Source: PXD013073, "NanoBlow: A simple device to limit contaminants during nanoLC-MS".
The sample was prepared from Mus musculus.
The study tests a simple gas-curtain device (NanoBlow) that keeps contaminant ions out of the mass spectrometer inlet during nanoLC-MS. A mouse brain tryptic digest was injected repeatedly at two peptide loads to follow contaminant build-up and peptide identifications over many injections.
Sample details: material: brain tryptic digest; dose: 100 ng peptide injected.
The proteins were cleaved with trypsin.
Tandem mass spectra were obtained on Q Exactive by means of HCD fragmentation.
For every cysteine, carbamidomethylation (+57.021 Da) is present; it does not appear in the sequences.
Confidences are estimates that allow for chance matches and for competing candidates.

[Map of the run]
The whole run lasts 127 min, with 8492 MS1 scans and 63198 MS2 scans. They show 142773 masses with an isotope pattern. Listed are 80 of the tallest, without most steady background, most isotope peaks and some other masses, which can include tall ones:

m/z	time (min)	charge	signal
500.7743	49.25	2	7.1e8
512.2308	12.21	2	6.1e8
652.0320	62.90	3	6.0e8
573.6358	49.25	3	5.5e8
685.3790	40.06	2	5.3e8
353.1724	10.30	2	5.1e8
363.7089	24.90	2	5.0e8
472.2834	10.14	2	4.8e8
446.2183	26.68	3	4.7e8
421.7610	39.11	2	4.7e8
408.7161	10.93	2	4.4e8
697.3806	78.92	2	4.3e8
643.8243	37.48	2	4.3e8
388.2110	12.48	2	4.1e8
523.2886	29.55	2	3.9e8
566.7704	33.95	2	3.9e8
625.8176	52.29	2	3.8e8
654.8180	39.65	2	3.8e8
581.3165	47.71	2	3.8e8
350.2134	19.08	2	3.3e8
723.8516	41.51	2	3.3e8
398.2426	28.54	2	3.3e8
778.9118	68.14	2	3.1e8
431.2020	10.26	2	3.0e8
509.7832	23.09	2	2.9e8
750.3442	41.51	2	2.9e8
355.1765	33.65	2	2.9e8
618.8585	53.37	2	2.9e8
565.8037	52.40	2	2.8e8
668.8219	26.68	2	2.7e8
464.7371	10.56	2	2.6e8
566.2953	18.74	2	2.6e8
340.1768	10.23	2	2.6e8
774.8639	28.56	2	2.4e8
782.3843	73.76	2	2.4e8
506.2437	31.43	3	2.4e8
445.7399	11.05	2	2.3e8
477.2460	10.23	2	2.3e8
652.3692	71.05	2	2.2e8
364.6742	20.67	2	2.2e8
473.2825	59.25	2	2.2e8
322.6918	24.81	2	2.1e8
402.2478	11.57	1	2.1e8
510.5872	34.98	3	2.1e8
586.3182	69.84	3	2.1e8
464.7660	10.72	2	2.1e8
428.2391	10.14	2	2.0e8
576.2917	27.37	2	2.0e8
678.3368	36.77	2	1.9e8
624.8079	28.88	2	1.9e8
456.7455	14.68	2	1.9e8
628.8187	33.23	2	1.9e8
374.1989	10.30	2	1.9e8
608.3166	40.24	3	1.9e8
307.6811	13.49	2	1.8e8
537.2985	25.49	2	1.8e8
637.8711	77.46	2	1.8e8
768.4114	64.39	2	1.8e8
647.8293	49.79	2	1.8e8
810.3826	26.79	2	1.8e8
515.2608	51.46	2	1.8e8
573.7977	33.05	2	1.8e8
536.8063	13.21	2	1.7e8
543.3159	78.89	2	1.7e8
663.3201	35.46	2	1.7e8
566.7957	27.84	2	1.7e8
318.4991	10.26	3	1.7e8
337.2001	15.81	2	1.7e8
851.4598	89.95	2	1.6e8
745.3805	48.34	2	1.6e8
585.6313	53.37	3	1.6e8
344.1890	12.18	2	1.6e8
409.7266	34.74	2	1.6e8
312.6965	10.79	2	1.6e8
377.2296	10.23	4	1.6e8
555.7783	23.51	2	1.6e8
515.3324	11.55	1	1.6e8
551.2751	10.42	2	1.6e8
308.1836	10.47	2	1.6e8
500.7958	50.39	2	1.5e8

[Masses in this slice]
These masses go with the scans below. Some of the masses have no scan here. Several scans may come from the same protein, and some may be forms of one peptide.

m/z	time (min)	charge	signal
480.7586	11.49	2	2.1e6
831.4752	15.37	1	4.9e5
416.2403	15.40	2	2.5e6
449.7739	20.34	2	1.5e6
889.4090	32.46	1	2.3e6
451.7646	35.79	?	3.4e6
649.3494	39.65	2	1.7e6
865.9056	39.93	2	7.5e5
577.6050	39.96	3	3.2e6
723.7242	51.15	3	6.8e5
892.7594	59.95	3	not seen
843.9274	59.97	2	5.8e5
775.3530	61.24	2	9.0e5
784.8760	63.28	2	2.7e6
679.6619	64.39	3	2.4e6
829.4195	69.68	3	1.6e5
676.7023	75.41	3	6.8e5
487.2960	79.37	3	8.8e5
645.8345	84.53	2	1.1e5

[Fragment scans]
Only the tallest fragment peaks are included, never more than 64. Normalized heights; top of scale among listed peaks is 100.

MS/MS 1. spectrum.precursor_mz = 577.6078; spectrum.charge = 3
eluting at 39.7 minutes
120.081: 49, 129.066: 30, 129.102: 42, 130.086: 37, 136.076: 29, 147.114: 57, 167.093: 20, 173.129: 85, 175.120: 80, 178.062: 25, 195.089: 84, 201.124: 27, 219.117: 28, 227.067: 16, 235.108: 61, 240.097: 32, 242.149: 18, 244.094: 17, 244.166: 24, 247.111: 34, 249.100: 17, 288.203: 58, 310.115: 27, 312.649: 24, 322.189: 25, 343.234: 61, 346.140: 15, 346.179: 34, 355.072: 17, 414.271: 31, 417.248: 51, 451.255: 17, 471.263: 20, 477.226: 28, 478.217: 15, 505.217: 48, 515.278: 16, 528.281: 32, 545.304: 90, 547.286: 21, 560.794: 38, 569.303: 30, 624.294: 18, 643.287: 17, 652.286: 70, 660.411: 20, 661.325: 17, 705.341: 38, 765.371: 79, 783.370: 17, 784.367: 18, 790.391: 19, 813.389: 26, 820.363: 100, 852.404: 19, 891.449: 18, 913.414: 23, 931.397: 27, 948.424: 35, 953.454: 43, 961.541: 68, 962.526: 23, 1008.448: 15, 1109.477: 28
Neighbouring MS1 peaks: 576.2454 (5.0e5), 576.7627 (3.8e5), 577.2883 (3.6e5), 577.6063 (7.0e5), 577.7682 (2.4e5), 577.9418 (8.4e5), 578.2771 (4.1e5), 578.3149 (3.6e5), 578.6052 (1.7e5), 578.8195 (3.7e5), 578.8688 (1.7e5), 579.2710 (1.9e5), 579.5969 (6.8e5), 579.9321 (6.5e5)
Call: EQQHFLQDCQELR
Est. probability: 0.99
Alternative assignments: none
Source protein: Spectrin beta chain (Sptbn2, Q68FG2)
Assignments:
120.081	immonium F
175.120	y1
240.097	b2-18
288.203	y2
417.248	y3
505.217	b4-18
528.281	y4-17
545.304	y4
652.286	b5-18
705.341	y5
765.371	b6-18
820.363	y6
931.397	y7-17
948.424	y7
1008.448	b8-18
Further peaks fit a co-eluting peptide: GHDSVFVAPVK (2+), giving y1 147.114, b2 195.089, b3 310.115, y3 343.234, y4 414.271, b6 643.287, y6 660.411, b8 813.389, y9 961.541

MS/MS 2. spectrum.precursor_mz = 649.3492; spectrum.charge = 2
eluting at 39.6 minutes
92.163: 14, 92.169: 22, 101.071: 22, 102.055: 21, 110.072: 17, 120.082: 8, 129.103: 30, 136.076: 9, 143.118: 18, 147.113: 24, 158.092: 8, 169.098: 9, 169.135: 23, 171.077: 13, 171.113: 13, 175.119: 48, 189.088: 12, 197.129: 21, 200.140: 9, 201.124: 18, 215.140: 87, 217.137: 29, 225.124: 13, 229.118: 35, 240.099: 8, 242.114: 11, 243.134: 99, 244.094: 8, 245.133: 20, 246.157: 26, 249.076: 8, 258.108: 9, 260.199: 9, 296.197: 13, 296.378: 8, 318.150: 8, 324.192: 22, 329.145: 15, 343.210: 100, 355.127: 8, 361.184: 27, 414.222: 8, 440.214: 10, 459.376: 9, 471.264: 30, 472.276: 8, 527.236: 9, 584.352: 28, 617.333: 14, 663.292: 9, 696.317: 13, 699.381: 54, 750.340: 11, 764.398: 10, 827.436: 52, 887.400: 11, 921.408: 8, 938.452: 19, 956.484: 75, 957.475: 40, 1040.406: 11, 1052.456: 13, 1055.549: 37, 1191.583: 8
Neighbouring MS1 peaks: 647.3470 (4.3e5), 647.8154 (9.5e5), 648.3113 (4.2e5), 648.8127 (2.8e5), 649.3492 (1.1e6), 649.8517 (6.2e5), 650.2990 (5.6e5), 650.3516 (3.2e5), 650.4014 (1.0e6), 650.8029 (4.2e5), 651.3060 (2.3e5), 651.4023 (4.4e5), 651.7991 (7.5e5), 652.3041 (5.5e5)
Call: ELVEQDIQPAR
Est. probability: 0.99
Alternative assignments: none
Source protein: Neuroligin-3 (Nlgn3, Q8BYM5)
Assignments:
101.071	immonium Q
102.055	a1
158.092	y1-17
169.098	internal-PA
175.119	y1
201.124	internal-VE-28
215.140	a2
225.124	b2-18
229.118	internal-VE
240.099	internal-EQ-18
243.134	b2
244.094	internal-QD
246.157	y2
258.108	internal-EQ
324.192	b3-18
343.210	y3
414.222	y7^2
471.264	y4
584.352	y5
696.317	b6-18
699.381	y6
827.436	y7
938.452	b8-17
956.484	y8
1055.549	y9

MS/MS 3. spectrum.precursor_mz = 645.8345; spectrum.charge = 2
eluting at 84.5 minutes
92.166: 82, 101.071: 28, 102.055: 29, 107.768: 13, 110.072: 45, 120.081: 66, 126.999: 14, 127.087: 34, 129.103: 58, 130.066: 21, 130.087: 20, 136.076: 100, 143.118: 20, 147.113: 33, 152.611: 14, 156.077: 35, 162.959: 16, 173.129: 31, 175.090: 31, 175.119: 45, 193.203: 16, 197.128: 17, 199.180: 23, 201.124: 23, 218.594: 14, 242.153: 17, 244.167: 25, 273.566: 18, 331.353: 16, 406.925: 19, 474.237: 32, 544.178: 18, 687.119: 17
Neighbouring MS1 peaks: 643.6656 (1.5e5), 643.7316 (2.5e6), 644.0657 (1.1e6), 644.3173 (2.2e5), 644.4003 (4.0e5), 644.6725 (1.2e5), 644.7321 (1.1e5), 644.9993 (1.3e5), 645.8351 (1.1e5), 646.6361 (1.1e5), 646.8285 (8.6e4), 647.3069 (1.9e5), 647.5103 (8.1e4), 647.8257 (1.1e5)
Call: unassigned

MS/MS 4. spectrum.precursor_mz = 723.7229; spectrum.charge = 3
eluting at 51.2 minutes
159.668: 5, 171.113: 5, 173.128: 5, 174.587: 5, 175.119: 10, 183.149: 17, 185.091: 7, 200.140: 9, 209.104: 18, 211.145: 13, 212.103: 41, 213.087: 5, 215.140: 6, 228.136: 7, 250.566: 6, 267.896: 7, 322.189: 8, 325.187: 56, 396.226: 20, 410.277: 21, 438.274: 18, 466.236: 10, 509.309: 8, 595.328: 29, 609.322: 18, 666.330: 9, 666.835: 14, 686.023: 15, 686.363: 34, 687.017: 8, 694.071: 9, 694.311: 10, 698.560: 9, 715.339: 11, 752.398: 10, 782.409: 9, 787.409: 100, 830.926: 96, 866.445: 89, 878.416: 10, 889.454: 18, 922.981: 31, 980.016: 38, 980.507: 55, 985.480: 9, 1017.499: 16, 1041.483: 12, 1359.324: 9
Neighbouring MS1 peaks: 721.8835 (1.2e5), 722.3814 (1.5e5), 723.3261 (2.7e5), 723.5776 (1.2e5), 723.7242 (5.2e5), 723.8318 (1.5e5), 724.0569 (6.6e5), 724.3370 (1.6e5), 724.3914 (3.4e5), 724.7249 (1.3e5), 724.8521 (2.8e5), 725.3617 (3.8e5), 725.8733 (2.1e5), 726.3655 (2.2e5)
Call: LPNLASPSAEGPPRPSPGTAPR
Est. probability: 0.90
Alternative assignments: none
Source protein: Target of Myb1 membrane trafficking protein (Tom1, O88746)
Assignments:
175.119	y1
183.149	a2
185.091	internal-SP
200.140	internal-NL-28
211.145	b2
212.103	internal-PN
228.136	internal-NL
325.187	b3
396.226	internal-PNLA
410.277	a4
438.274	b4
509.309	b5
595.328	y12^2
686.023	y21^3
686.363	y14-18^2
787.409	y16^2
830.926	y17^2
866.445	y18^2
922.981	y19^2
980.016	y20^2
980.507	b10

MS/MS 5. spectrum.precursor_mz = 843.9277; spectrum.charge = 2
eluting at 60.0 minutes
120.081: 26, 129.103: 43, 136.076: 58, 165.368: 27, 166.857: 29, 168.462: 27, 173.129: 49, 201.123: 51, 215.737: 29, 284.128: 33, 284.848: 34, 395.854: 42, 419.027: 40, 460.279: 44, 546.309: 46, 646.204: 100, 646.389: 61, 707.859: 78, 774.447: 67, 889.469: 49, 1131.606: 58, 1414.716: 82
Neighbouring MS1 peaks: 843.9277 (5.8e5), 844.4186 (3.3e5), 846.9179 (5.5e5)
Call: GSQPDAELDGAGTSLLR
Est. probability: 0.90
Alternative assignments: none
Source protein: Proline-rich transmembrane protein 3 (Prrt3, Q6PE13)
Assignments:
646.389	y6
707.859	y14^2
774.447	y8
889.469	y9
1131.606	y11
1414.716	y14

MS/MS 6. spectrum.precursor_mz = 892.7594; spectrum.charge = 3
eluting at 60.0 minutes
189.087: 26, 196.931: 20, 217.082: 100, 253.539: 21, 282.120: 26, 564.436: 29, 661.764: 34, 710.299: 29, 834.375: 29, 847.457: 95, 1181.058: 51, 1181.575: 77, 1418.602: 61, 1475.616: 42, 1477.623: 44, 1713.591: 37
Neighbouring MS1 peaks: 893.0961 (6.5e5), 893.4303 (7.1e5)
Call: SEVPERPNN[+0.9840]CYAGPSGLGTGGLDISK
Est. probability: 0.30
Alternative assignments: SEVPERPN[+0.9840]NCYAGPSGLGTGGLDISK (0.25)
Same sequence; the site is what is uncertain.
Source protein: Proline-rich transmembrane protein 3 (Prrt3, Q6PE13), if the peptide is right
Assignments (best match):
189.087	a2
217.082	b2
847.457	y9
1181.058	y23^2
1418.602	b12
1475.616	b13

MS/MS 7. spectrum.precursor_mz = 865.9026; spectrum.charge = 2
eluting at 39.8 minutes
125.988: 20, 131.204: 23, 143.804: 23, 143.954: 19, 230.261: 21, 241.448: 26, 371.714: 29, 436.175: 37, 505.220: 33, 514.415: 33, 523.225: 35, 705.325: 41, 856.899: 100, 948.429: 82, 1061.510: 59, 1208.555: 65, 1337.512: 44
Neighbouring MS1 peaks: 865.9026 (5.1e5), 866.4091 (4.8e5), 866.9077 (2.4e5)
Call: EQQHFLQDCQELR
Est. probability: 0.90
Alternative assignments: none
Source protein: Spectrin beta chain (Sptbn2, Q68FG2)
Assignments:
505.220	b4-18
523.225	b4
705.325	y5
856.899	precursor-18^2
948.429	y7
1061.510	y8
1208.555	y9

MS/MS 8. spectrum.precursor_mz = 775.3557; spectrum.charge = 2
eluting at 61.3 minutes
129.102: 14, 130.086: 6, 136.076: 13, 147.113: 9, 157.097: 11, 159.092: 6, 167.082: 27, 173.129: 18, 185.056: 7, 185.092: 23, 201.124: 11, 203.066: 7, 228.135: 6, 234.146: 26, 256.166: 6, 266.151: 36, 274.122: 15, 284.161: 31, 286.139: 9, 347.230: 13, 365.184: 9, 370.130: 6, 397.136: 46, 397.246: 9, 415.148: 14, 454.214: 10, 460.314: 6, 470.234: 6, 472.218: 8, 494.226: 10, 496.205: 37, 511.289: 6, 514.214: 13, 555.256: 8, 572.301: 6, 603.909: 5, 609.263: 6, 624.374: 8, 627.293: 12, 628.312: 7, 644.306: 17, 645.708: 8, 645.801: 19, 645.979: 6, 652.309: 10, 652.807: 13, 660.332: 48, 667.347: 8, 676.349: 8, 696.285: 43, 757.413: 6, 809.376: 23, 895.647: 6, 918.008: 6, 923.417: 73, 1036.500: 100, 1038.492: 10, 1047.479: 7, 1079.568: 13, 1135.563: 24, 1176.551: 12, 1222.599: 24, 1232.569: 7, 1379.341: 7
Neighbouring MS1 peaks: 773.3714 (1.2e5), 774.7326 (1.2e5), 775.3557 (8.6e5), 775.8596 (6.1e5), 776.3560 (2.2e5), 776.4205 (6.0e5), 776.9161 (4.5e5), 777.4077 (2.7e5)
Call: DDPSVINISDEMSK
Est. probability: 0.99
Alternative assignments: none
Source protein: Sodium-driven chloride bicarbonate exchanger (Slc4a10, Q5DTL9)
Assignments:
129.102	y1-18
130.086	y1-17
147.113	y1
157.097	internal-PS-28
167.082	internal-PS-18
173.129	internal-IS-28
185.092	internal-PS
201.124	internal-IS
203.066	a2
228.135	internal-IN
234.146	y2
266.151	internal-PSV-18
284.161	internal-PSV
365.184	y3
397.136	b4-18
397.246	internal-PSVI
415.148	b4
494.226	y4
496.205	b5-18
511.289	internal-PSVIN
514.214	b5
609.263	y5
624.374	internal-PSVINI
627.293	b6
660.332	y12^2
696.285	y6
809.376	y7
923.417	y8
1036.500	y9
1038.492	b10-18
1135.563	y10
1222.599	y11

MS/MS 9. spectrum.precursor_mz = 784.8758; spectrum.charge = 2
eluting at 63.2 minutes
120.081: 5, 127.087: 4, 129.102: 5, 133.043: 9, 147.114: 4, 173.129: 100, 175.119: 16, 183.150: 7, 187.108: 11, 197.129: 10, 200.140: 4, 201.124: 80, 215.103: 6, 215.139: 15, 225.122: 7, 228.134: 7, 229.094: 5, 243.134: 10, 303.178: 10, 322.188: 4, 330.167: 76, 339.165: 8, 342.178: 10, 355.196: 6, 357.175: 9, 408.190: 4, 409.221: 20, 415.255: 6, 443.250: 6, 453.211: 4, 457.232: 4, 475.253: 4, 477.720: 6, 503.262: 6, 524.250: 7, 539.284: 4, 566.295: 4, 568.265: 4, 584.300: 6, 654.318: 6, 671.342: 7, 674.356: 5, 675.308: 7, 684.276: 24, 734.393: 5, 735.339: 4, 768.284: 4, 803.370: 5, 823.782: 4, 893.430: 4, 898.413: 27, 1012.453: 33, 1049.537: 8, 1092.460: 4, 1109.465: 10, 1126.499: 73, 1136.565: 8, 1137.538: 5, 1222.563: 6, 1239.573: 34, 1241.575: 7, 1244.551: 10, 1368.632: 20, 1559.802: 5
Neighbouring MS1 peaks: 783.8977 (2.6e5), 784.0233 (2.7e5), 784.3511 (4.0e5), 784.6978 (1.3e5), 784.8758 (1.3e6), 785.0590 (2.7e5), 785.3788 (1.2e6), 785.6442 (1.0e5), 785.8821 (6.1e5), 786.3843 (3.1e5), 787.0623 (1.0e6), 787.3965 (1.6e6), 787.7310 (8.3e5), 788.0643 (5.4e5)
Call: SIEINNITCDSFR
Est. probability: 0.99
Alternative assignments: none
Source protein: Phytanoyl-CoA hydroxylase-interacting protein (Phyhip, Q8K0S0)
Assignments:
120.081	immonium F
133.043	immonium C(cam)
173.129	a2
175.119	y1
197.129	internal-IT-18
200.140	internal-IN-28
201.124	b2
215.139	internal-IT
225.122	internal-IE-18
228.134	internal-IN
229.094	internal-NN
243.134	internal-IE
322.188	y2
330.167	b3
339.165	internal-EIN-18
342.178	internal-INN
357.175	internal-EIN
409.221	y3
415.255	a4
443.250	b4
524.250	y4
539.284	b5-18
654.318	b6-17
671.342	b6
684.276	y5
898.413	y7
1012.453	y8
1109.465	y9-17
1126.499	y9
1222.563	y10-17
1239.573	y10
1368.632	y11

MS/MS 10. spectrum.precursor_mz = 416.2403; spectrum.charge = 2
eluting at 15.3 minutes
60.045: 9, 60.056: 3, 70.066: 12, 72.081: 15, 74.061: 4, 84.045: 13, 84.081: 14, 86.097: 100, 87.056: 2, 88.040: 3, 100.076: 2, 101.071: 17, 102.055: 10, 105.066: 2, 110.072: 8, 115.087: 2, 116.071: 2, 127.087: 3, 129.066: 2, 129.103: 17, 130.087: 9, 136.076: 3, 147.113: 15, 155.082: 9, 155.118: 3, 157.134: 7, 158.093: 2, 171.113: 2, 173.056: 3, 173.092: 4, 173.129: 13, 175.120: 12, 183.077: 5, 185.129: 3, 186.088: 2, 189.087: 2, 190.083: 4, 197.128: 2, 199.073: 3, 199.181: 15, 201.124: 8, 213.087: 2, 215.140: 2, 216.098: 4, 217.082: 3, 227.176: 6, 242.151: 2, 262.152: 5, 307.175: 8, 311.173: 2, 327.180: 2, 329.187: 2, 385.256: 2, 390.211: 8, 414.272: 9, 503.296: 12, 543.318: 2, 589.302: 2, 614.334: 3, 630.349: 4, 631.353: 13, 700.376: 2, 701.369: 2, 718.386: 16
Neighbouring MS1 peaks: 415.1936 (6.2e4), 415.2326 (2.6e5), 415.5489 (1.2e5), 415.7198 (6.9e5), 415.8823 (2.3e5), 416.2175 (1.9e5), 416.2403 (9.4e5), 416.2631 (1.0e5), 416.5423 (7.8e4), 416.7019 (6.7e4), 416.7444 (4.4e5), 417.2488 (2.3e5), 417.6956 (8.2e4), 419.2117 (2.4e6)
Call: LSQLQSR
Est. probability: 0.99
Alternative assignments: none
Source protein: Spectrin beta chain (Sptbn2, Q68FG2)
Assignments:
60.045	immonium S
84.045	immonium Q-17
86.097	immonium L/I
101.071	immonium Q
158.093	y1-17
173.129	a2
175.120	y1
201.124	b2
216.098	internal-SQ
242.151	internal-QL
262.152	y2
307.175	y5-18^2
311.173	b3-18
390.211	y3
503.296	y4
631.353	y5
700.376	y6-18
718.386	y6

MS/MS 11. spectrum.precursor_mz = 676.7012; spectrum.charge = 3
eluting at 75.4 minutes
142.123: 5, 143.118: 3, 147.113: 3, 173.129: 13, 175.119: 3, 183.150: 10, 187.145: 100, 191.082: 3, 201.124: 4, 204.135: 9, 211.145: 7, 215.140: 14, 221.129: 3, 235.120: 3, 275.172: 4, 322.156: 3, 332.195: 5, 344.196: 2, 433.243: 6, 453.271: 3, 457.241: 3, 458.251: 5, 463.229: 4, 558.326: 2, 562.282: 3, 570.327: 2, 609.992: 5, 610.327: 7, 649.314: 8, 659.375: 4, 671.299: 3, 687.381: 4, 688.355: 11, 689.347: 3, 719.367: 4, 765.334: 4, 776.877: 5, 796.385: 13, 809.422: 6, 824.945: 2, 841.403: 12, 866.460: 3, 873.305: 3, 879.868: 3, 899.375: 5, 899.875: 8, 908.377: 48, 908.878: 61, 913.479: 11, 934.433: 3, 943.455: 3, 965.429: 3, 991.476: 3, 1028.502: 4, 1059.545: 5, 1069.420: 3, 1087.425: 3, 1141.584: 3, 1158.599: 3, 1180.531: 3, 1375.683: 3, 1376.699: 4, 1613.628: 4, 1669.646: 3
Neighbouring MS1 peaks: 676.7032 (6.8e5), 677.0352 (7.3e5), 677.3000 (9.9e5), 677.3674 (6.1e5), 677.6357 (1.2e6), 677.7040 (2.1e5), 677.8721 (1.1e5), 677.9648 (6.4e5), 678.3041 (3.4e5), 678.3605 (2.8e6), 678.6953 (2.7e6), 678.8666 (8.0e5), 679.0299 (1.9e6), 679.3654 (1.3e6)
Call: TVPLLEPHLDPEAAEQIR
Est. probability: 0.90
Alternative assignments: none
Source protein: Protein phosphatase 1 regulatory subunit 1A (Ppp1r1a, Q9ERT9)
Assignments:
173.129	a2
175.119	y1
201.124	b2
344.196	y6^2
457.241	y8^2
609.992	y16^3
610.327	y16^3 13C
687.381	y6
688.355	y12^2
809.422	y14^2
913.479	y8
1028.502	y9
1141.584	y10
1375.683	y12

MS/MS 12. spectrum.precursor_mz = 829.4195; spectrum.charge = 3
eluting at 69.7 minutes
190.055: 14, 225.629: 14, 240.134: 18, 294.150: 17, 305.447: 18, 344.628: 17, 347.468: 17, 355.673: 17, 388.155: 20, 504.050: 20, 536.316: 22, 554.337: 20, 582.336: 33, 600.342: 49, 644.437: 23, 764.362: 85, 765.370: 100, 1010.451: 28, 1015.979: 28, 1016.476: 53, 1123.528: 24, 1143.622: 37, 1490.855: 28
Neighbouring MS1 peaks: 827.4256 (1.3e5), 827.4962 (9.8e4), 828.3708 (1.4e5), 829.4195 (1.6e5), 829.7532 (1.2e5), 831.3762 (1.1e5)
Call: no confident match

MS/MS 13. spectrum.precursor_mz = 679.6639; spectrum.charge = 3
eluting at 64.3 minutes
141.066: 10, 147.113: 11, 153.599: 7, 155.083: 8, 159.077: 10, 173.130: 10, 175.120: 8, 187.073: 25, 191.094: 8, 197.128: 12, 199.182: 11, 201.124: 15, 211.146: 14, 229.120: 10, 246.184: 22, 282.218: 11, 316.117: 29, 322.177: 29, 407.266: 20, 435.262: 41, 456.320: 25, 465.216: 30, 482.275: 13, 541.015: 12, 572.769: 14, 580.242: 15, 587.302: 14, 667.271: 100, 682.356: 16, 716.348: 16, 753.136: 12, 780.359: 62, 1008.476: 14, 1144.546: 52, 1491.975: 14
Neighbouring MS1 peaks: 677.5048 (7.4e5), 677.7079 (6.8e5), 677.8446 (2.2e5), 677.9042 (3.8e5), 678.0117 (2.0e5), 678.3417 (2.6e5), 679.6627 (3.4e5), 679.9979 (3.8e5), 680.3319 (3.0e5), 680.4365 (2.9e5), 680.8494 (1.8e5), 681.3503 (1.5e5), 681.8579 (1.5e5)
Call: GEEITKEEIDILSDACSK
Est. probability: 0.99
Alternative assignments: none
Source protein: Mitochondrial proton/calcium exchanger protein (Letm1, Q9Z2I0)
Assignments:
147.113	y1
159.077	a2
173.130	internal-LS-28
187.073	b2
201.124	internal-LS
229.120	internal-ID
316.117	b3
465.216	y4
572.769	b10^2
580.242	y5
667.271	y6
780.359	y7
1008.476	y9
1144.546	b10

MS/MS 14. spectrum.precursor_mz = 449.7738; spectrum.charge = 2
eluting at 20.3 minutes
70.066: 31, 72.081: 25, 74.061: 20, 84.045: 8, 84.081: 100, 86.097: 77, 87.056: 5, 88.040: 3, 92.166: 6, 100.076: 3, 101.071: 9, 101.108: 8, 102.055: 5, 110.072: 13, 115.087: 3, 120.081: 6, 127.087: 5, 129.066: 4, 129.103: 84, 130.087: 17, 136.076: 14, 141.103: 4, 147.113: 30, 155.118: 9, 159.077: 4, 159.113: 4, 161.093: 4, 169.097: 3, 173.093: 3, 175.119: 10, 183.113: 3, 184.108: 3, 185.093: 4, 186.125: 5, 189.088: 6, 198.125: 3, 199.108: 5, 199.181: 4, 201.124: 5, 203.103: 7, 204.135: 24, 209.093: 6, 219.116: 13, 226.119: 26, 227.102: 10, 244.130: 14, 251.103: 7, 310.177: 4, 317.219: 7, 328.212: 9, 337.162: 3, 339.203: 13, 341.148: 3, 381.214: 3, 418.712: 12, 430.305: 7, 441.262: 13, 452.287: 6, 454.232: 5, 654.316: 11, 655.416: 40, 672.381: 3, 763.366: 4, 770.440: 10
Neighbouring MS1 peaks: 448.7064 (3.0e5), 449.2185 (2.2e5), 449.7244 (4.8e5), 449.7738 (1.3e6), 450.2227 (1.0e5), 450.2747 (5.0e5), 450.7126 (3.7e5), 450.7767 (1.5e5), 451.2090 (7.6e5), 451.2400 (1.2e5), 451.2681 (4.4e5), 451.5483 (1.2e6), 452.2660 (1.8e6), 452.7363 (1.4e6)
Call: KDPQLLGK
Est. probability: 0.99
Alternative assignments: none
Source protein: G protein-regulated inducer of neurite outgrowth 1 (Gprin1, Q3UNH4)
Assignments:
70.066	immonium P
84.045	immonium Q-17
84.081	immonium K-17
86.097	immonium L/I
88.040	immonium D
101.071	immonium Q
101.108	a1
129.103	y1-18
130.087	y1-17
147.113	y1
186.125	y2-18
204.135	y2
226.119	b2-18
227.102	b2-17
244.130	b2
317.219	y3
328.212	y6^2
339.203	b6-18^2
341.148	internal-DPQ
430.305	y4
441.262	precursor-17^2
452.287	internal-PQLL
454.232	internal-DPQL
655.416	y6
770.440	y7

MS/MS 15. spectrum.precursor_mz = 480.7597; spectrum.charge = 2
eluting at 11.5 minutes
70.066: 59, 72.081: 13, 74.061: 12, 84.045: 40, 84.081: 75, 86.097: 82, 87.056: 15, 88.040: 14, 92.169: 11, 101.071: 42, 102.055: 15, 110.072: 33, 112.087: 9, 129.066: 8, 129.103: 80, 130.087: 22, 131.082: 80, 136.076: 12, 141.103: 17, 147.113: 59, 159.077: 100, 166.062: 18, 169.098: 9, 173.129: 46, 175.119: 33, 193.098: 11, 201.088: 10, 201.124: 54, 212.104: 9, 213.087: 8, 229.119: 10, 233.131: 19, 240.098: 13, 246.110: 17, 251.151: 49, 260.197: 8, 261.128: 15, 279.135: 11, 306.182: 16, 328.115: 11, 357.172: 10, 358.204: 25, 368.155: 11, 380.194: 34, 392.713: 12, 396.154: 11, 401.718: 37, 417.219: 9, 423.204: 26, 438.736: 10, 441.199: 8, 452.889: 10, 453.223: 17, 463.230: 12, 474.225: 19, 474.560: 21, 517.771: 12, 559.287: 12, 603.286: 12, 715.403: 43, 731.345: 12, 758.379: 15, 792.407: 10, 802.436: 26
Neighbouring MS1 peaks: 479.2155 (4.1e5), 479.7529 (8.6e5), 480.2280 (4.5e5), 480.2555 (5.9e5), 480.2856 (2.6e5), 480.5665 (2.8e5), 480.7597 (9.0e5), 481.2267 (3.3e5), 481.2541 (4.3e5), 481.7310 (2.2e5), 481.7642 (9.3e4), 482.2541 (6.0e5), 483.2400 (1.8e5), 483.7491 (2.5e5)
Call: SASPDDIKK
Est. probability: 0.90
Alternative assignments: none
Source protein: DnaJ homolog subfamily B member 2 (Dnajb2, Q9QYI5)
Assignments:
70.066	immonium P
84.081	immonium K-17
86.097	immonium L/I
88.040	immonium D
129.103	y1-18
130.087	y1-17
131.082	a2
147.113	y1
159.077	b2
246.110	b3
328.115	internal-PDD
358.204	y6^2
392.713	y7-18^2
401.718	y7^2
441.199	internal-PDDI
715.403	y6
802.436	y7

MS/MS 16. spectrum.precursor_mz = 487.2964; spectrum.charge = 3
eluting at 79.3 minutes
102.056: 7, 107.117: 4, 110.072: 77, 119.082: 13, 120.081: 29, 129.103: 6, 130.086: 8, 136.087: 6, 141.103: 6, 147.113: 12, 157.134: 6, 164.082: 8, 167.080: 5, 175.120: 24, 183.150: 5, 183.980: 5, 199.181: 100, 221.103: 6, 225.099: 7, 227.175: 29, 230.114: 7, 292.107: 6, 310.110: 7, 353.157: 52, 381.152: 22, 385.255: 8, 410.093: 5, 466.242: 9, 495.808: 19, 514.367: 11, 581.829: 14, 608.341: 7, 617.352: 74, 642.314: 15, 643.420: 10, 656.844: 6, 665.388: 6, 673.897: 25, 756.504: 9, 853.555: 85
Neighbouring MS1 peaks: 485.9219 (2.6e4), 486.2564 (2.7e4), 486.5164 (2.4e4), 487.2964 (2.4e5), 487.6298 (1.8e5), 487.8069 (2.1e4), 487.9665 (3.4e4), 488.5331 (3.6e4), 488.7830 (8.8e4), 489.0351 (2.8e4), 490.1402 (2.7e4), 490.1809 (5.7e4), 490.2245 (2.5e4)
Call: LLAGDHPIELLLR
Est. probability: 0.99
Alternative assignments: none
Source protein: SPARC-like protein 1 (Sparcl1, P70663)
Assignments:
102.056	immonium E
110.072	immonium H
175.120	y1
199.181	a2
227.175	b2
381.152	internal-AGDH
495.808	y8^2
514.367	y4
581.829	y10^2
608.341	y11-18^2
617.352	y11^2
643.420	y5
665.388	y12-17^2
673.897	y12^2
756.504	y6
853.555	y7

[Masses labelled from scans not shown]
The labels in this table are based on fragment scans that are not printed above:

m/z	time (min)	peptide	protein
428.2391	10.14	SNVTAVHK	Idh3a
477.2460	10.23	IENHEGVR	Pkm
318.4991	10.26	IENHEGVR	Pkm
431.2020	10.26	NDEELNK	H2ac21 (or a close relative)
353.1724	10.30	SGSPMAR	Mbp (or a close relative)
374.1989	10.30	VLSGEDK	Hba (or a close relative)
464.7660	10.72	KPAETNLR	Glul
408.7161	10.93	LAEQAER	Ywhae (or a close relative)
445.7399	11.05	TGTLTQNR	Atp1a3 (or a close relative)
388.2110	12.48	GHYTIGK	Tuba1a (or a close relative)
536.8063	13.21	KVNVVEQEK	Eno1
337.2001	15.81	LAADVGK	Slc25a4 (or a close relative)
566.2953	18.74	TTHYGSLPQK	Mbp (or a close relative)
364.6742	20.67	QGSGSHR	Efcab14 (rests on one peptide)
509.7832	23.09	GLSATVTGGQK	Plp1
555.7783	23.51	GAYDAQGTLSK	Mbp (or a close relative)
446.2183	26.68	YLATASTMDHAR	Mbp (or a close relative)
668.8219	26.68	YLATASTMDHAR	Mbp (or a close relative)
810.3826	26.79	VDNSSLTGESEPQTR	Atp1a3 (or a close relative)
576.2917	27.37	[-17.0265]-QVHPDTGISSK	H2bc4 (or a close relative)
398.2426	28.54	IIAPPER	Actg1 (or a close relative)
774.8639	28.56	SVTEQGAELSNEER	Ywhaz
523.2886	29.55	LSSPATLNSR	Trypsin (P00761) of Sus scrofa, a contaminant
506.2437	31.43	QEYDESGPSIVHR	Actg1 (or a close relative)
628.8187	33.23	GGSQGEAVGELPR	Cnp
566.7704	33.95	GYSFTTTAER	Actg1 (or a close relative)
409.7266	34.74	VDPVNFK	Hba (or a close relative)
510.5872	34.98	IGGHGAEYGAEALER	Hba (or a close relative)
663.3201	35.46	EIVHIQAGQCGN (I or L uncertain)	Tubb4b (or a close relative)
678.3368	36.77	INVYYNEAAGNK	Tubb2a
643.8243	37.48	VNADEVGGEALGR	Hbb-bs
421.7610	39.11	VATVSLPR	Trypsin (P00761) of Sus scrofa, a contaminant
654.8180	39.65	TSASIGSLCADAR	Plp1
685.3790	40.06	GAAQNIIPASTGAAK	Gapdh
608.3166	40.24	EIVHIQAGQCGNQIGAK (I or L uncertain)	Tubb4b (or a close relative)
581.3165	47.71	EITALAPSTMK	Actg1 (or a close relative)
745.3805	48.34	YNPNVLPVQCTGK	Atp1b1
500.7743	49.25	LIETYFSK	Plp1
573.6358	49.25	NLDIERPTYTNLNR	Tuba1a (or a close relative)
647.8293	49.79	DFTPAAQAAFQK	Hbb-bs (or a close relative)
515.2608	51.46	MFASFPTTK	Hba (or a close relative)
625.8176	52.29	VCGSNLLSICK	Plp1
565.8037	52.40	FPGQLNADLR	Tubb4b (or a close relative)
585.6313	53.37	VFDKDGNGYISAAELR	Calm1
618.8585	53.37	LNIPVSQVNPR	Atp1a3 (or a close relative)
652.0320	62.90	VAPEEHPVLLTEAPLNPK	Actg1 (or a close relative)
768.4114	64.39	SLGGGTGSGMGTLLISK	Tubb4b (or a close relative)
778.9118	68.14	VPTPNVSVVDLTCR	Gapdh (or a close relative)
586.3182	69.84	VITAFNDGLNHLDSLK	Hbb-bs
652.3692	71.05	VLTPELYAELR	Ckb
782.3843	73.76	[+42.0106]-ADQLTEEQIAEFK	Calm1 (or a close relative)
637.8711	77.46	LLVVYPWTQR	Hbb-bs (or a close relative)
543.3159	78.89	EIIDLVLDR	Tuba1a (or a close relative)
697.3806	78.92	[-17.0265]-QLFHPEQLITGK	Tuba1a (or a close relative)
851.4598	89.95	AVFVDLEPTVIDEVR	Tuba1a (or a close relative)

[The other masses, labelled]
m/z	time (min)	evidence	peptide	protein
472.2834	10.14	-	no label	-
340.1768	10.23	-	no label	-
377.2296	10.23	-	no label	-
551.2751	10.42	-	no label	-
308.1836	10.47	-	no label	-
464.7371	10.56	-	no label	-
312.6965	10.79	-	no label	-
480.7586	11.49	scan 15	SASPDDIKK	Dnajb2
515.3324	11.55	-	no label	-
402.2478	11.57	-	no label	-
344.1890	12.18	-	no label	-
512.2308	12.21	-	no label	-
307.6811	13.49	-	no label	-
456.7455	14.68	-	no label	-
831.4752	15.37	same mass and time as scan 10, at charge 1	LSQLQSR	Sptbn2
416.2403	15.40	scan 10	LSQLQSR	Sptbn2
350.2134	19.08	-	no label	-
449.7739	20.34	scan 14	KDPQLLGK	Gprin1
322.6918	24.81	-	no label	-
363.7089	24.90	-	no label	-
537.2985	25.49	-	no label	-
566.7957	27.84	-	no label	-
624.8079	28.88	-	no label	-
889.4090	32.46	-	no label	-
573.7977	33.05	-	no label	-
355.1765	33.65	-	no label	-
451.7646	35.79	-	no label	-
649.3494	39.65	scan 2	ELVEQDIQPAR	Nlgn3
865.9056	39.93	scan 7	EQQHFLQDCQELR	Sptbn2
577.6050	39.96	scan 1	EQQHFLQDCQELR	Sptbn2
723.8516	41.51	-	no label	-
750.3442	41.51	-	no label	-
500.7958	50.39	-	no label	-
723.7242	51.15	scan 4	LPNLASPSAEGPPRPSPGTAPR	Tom1
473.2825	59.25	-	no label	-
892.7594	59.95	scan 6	SEVPERPNN[+0.9840]CYAGPSGLGTGGLDISK (only a guess)	Prrt3, if the peptide is right
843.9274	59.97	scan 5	GSQPDAELDGAGTSLLR	Prrt3
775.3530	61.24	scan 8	DDPSVINISDEMSK	Slc4a10
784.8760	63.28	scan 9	SIEINNITCDSFR	Phyhip
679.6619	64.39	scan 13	GEEITKEEIDILSDACSK	Letm1
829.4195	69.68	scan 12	no label	-
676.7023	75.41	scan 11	TVPLLEPHLDPEAAEQIR	Ppp1r1a
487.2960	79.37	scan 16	LLAGDHPIELLLR	Sparcl1
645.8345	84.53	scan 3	no label	-

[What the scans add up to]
- Scans 1, 7 and 10: 2 peptides of Spectrin beta chain (Sptbn2, Q68FG2). These scans cover residues 1279-1291 and 1988-1994 of its 2388 residues.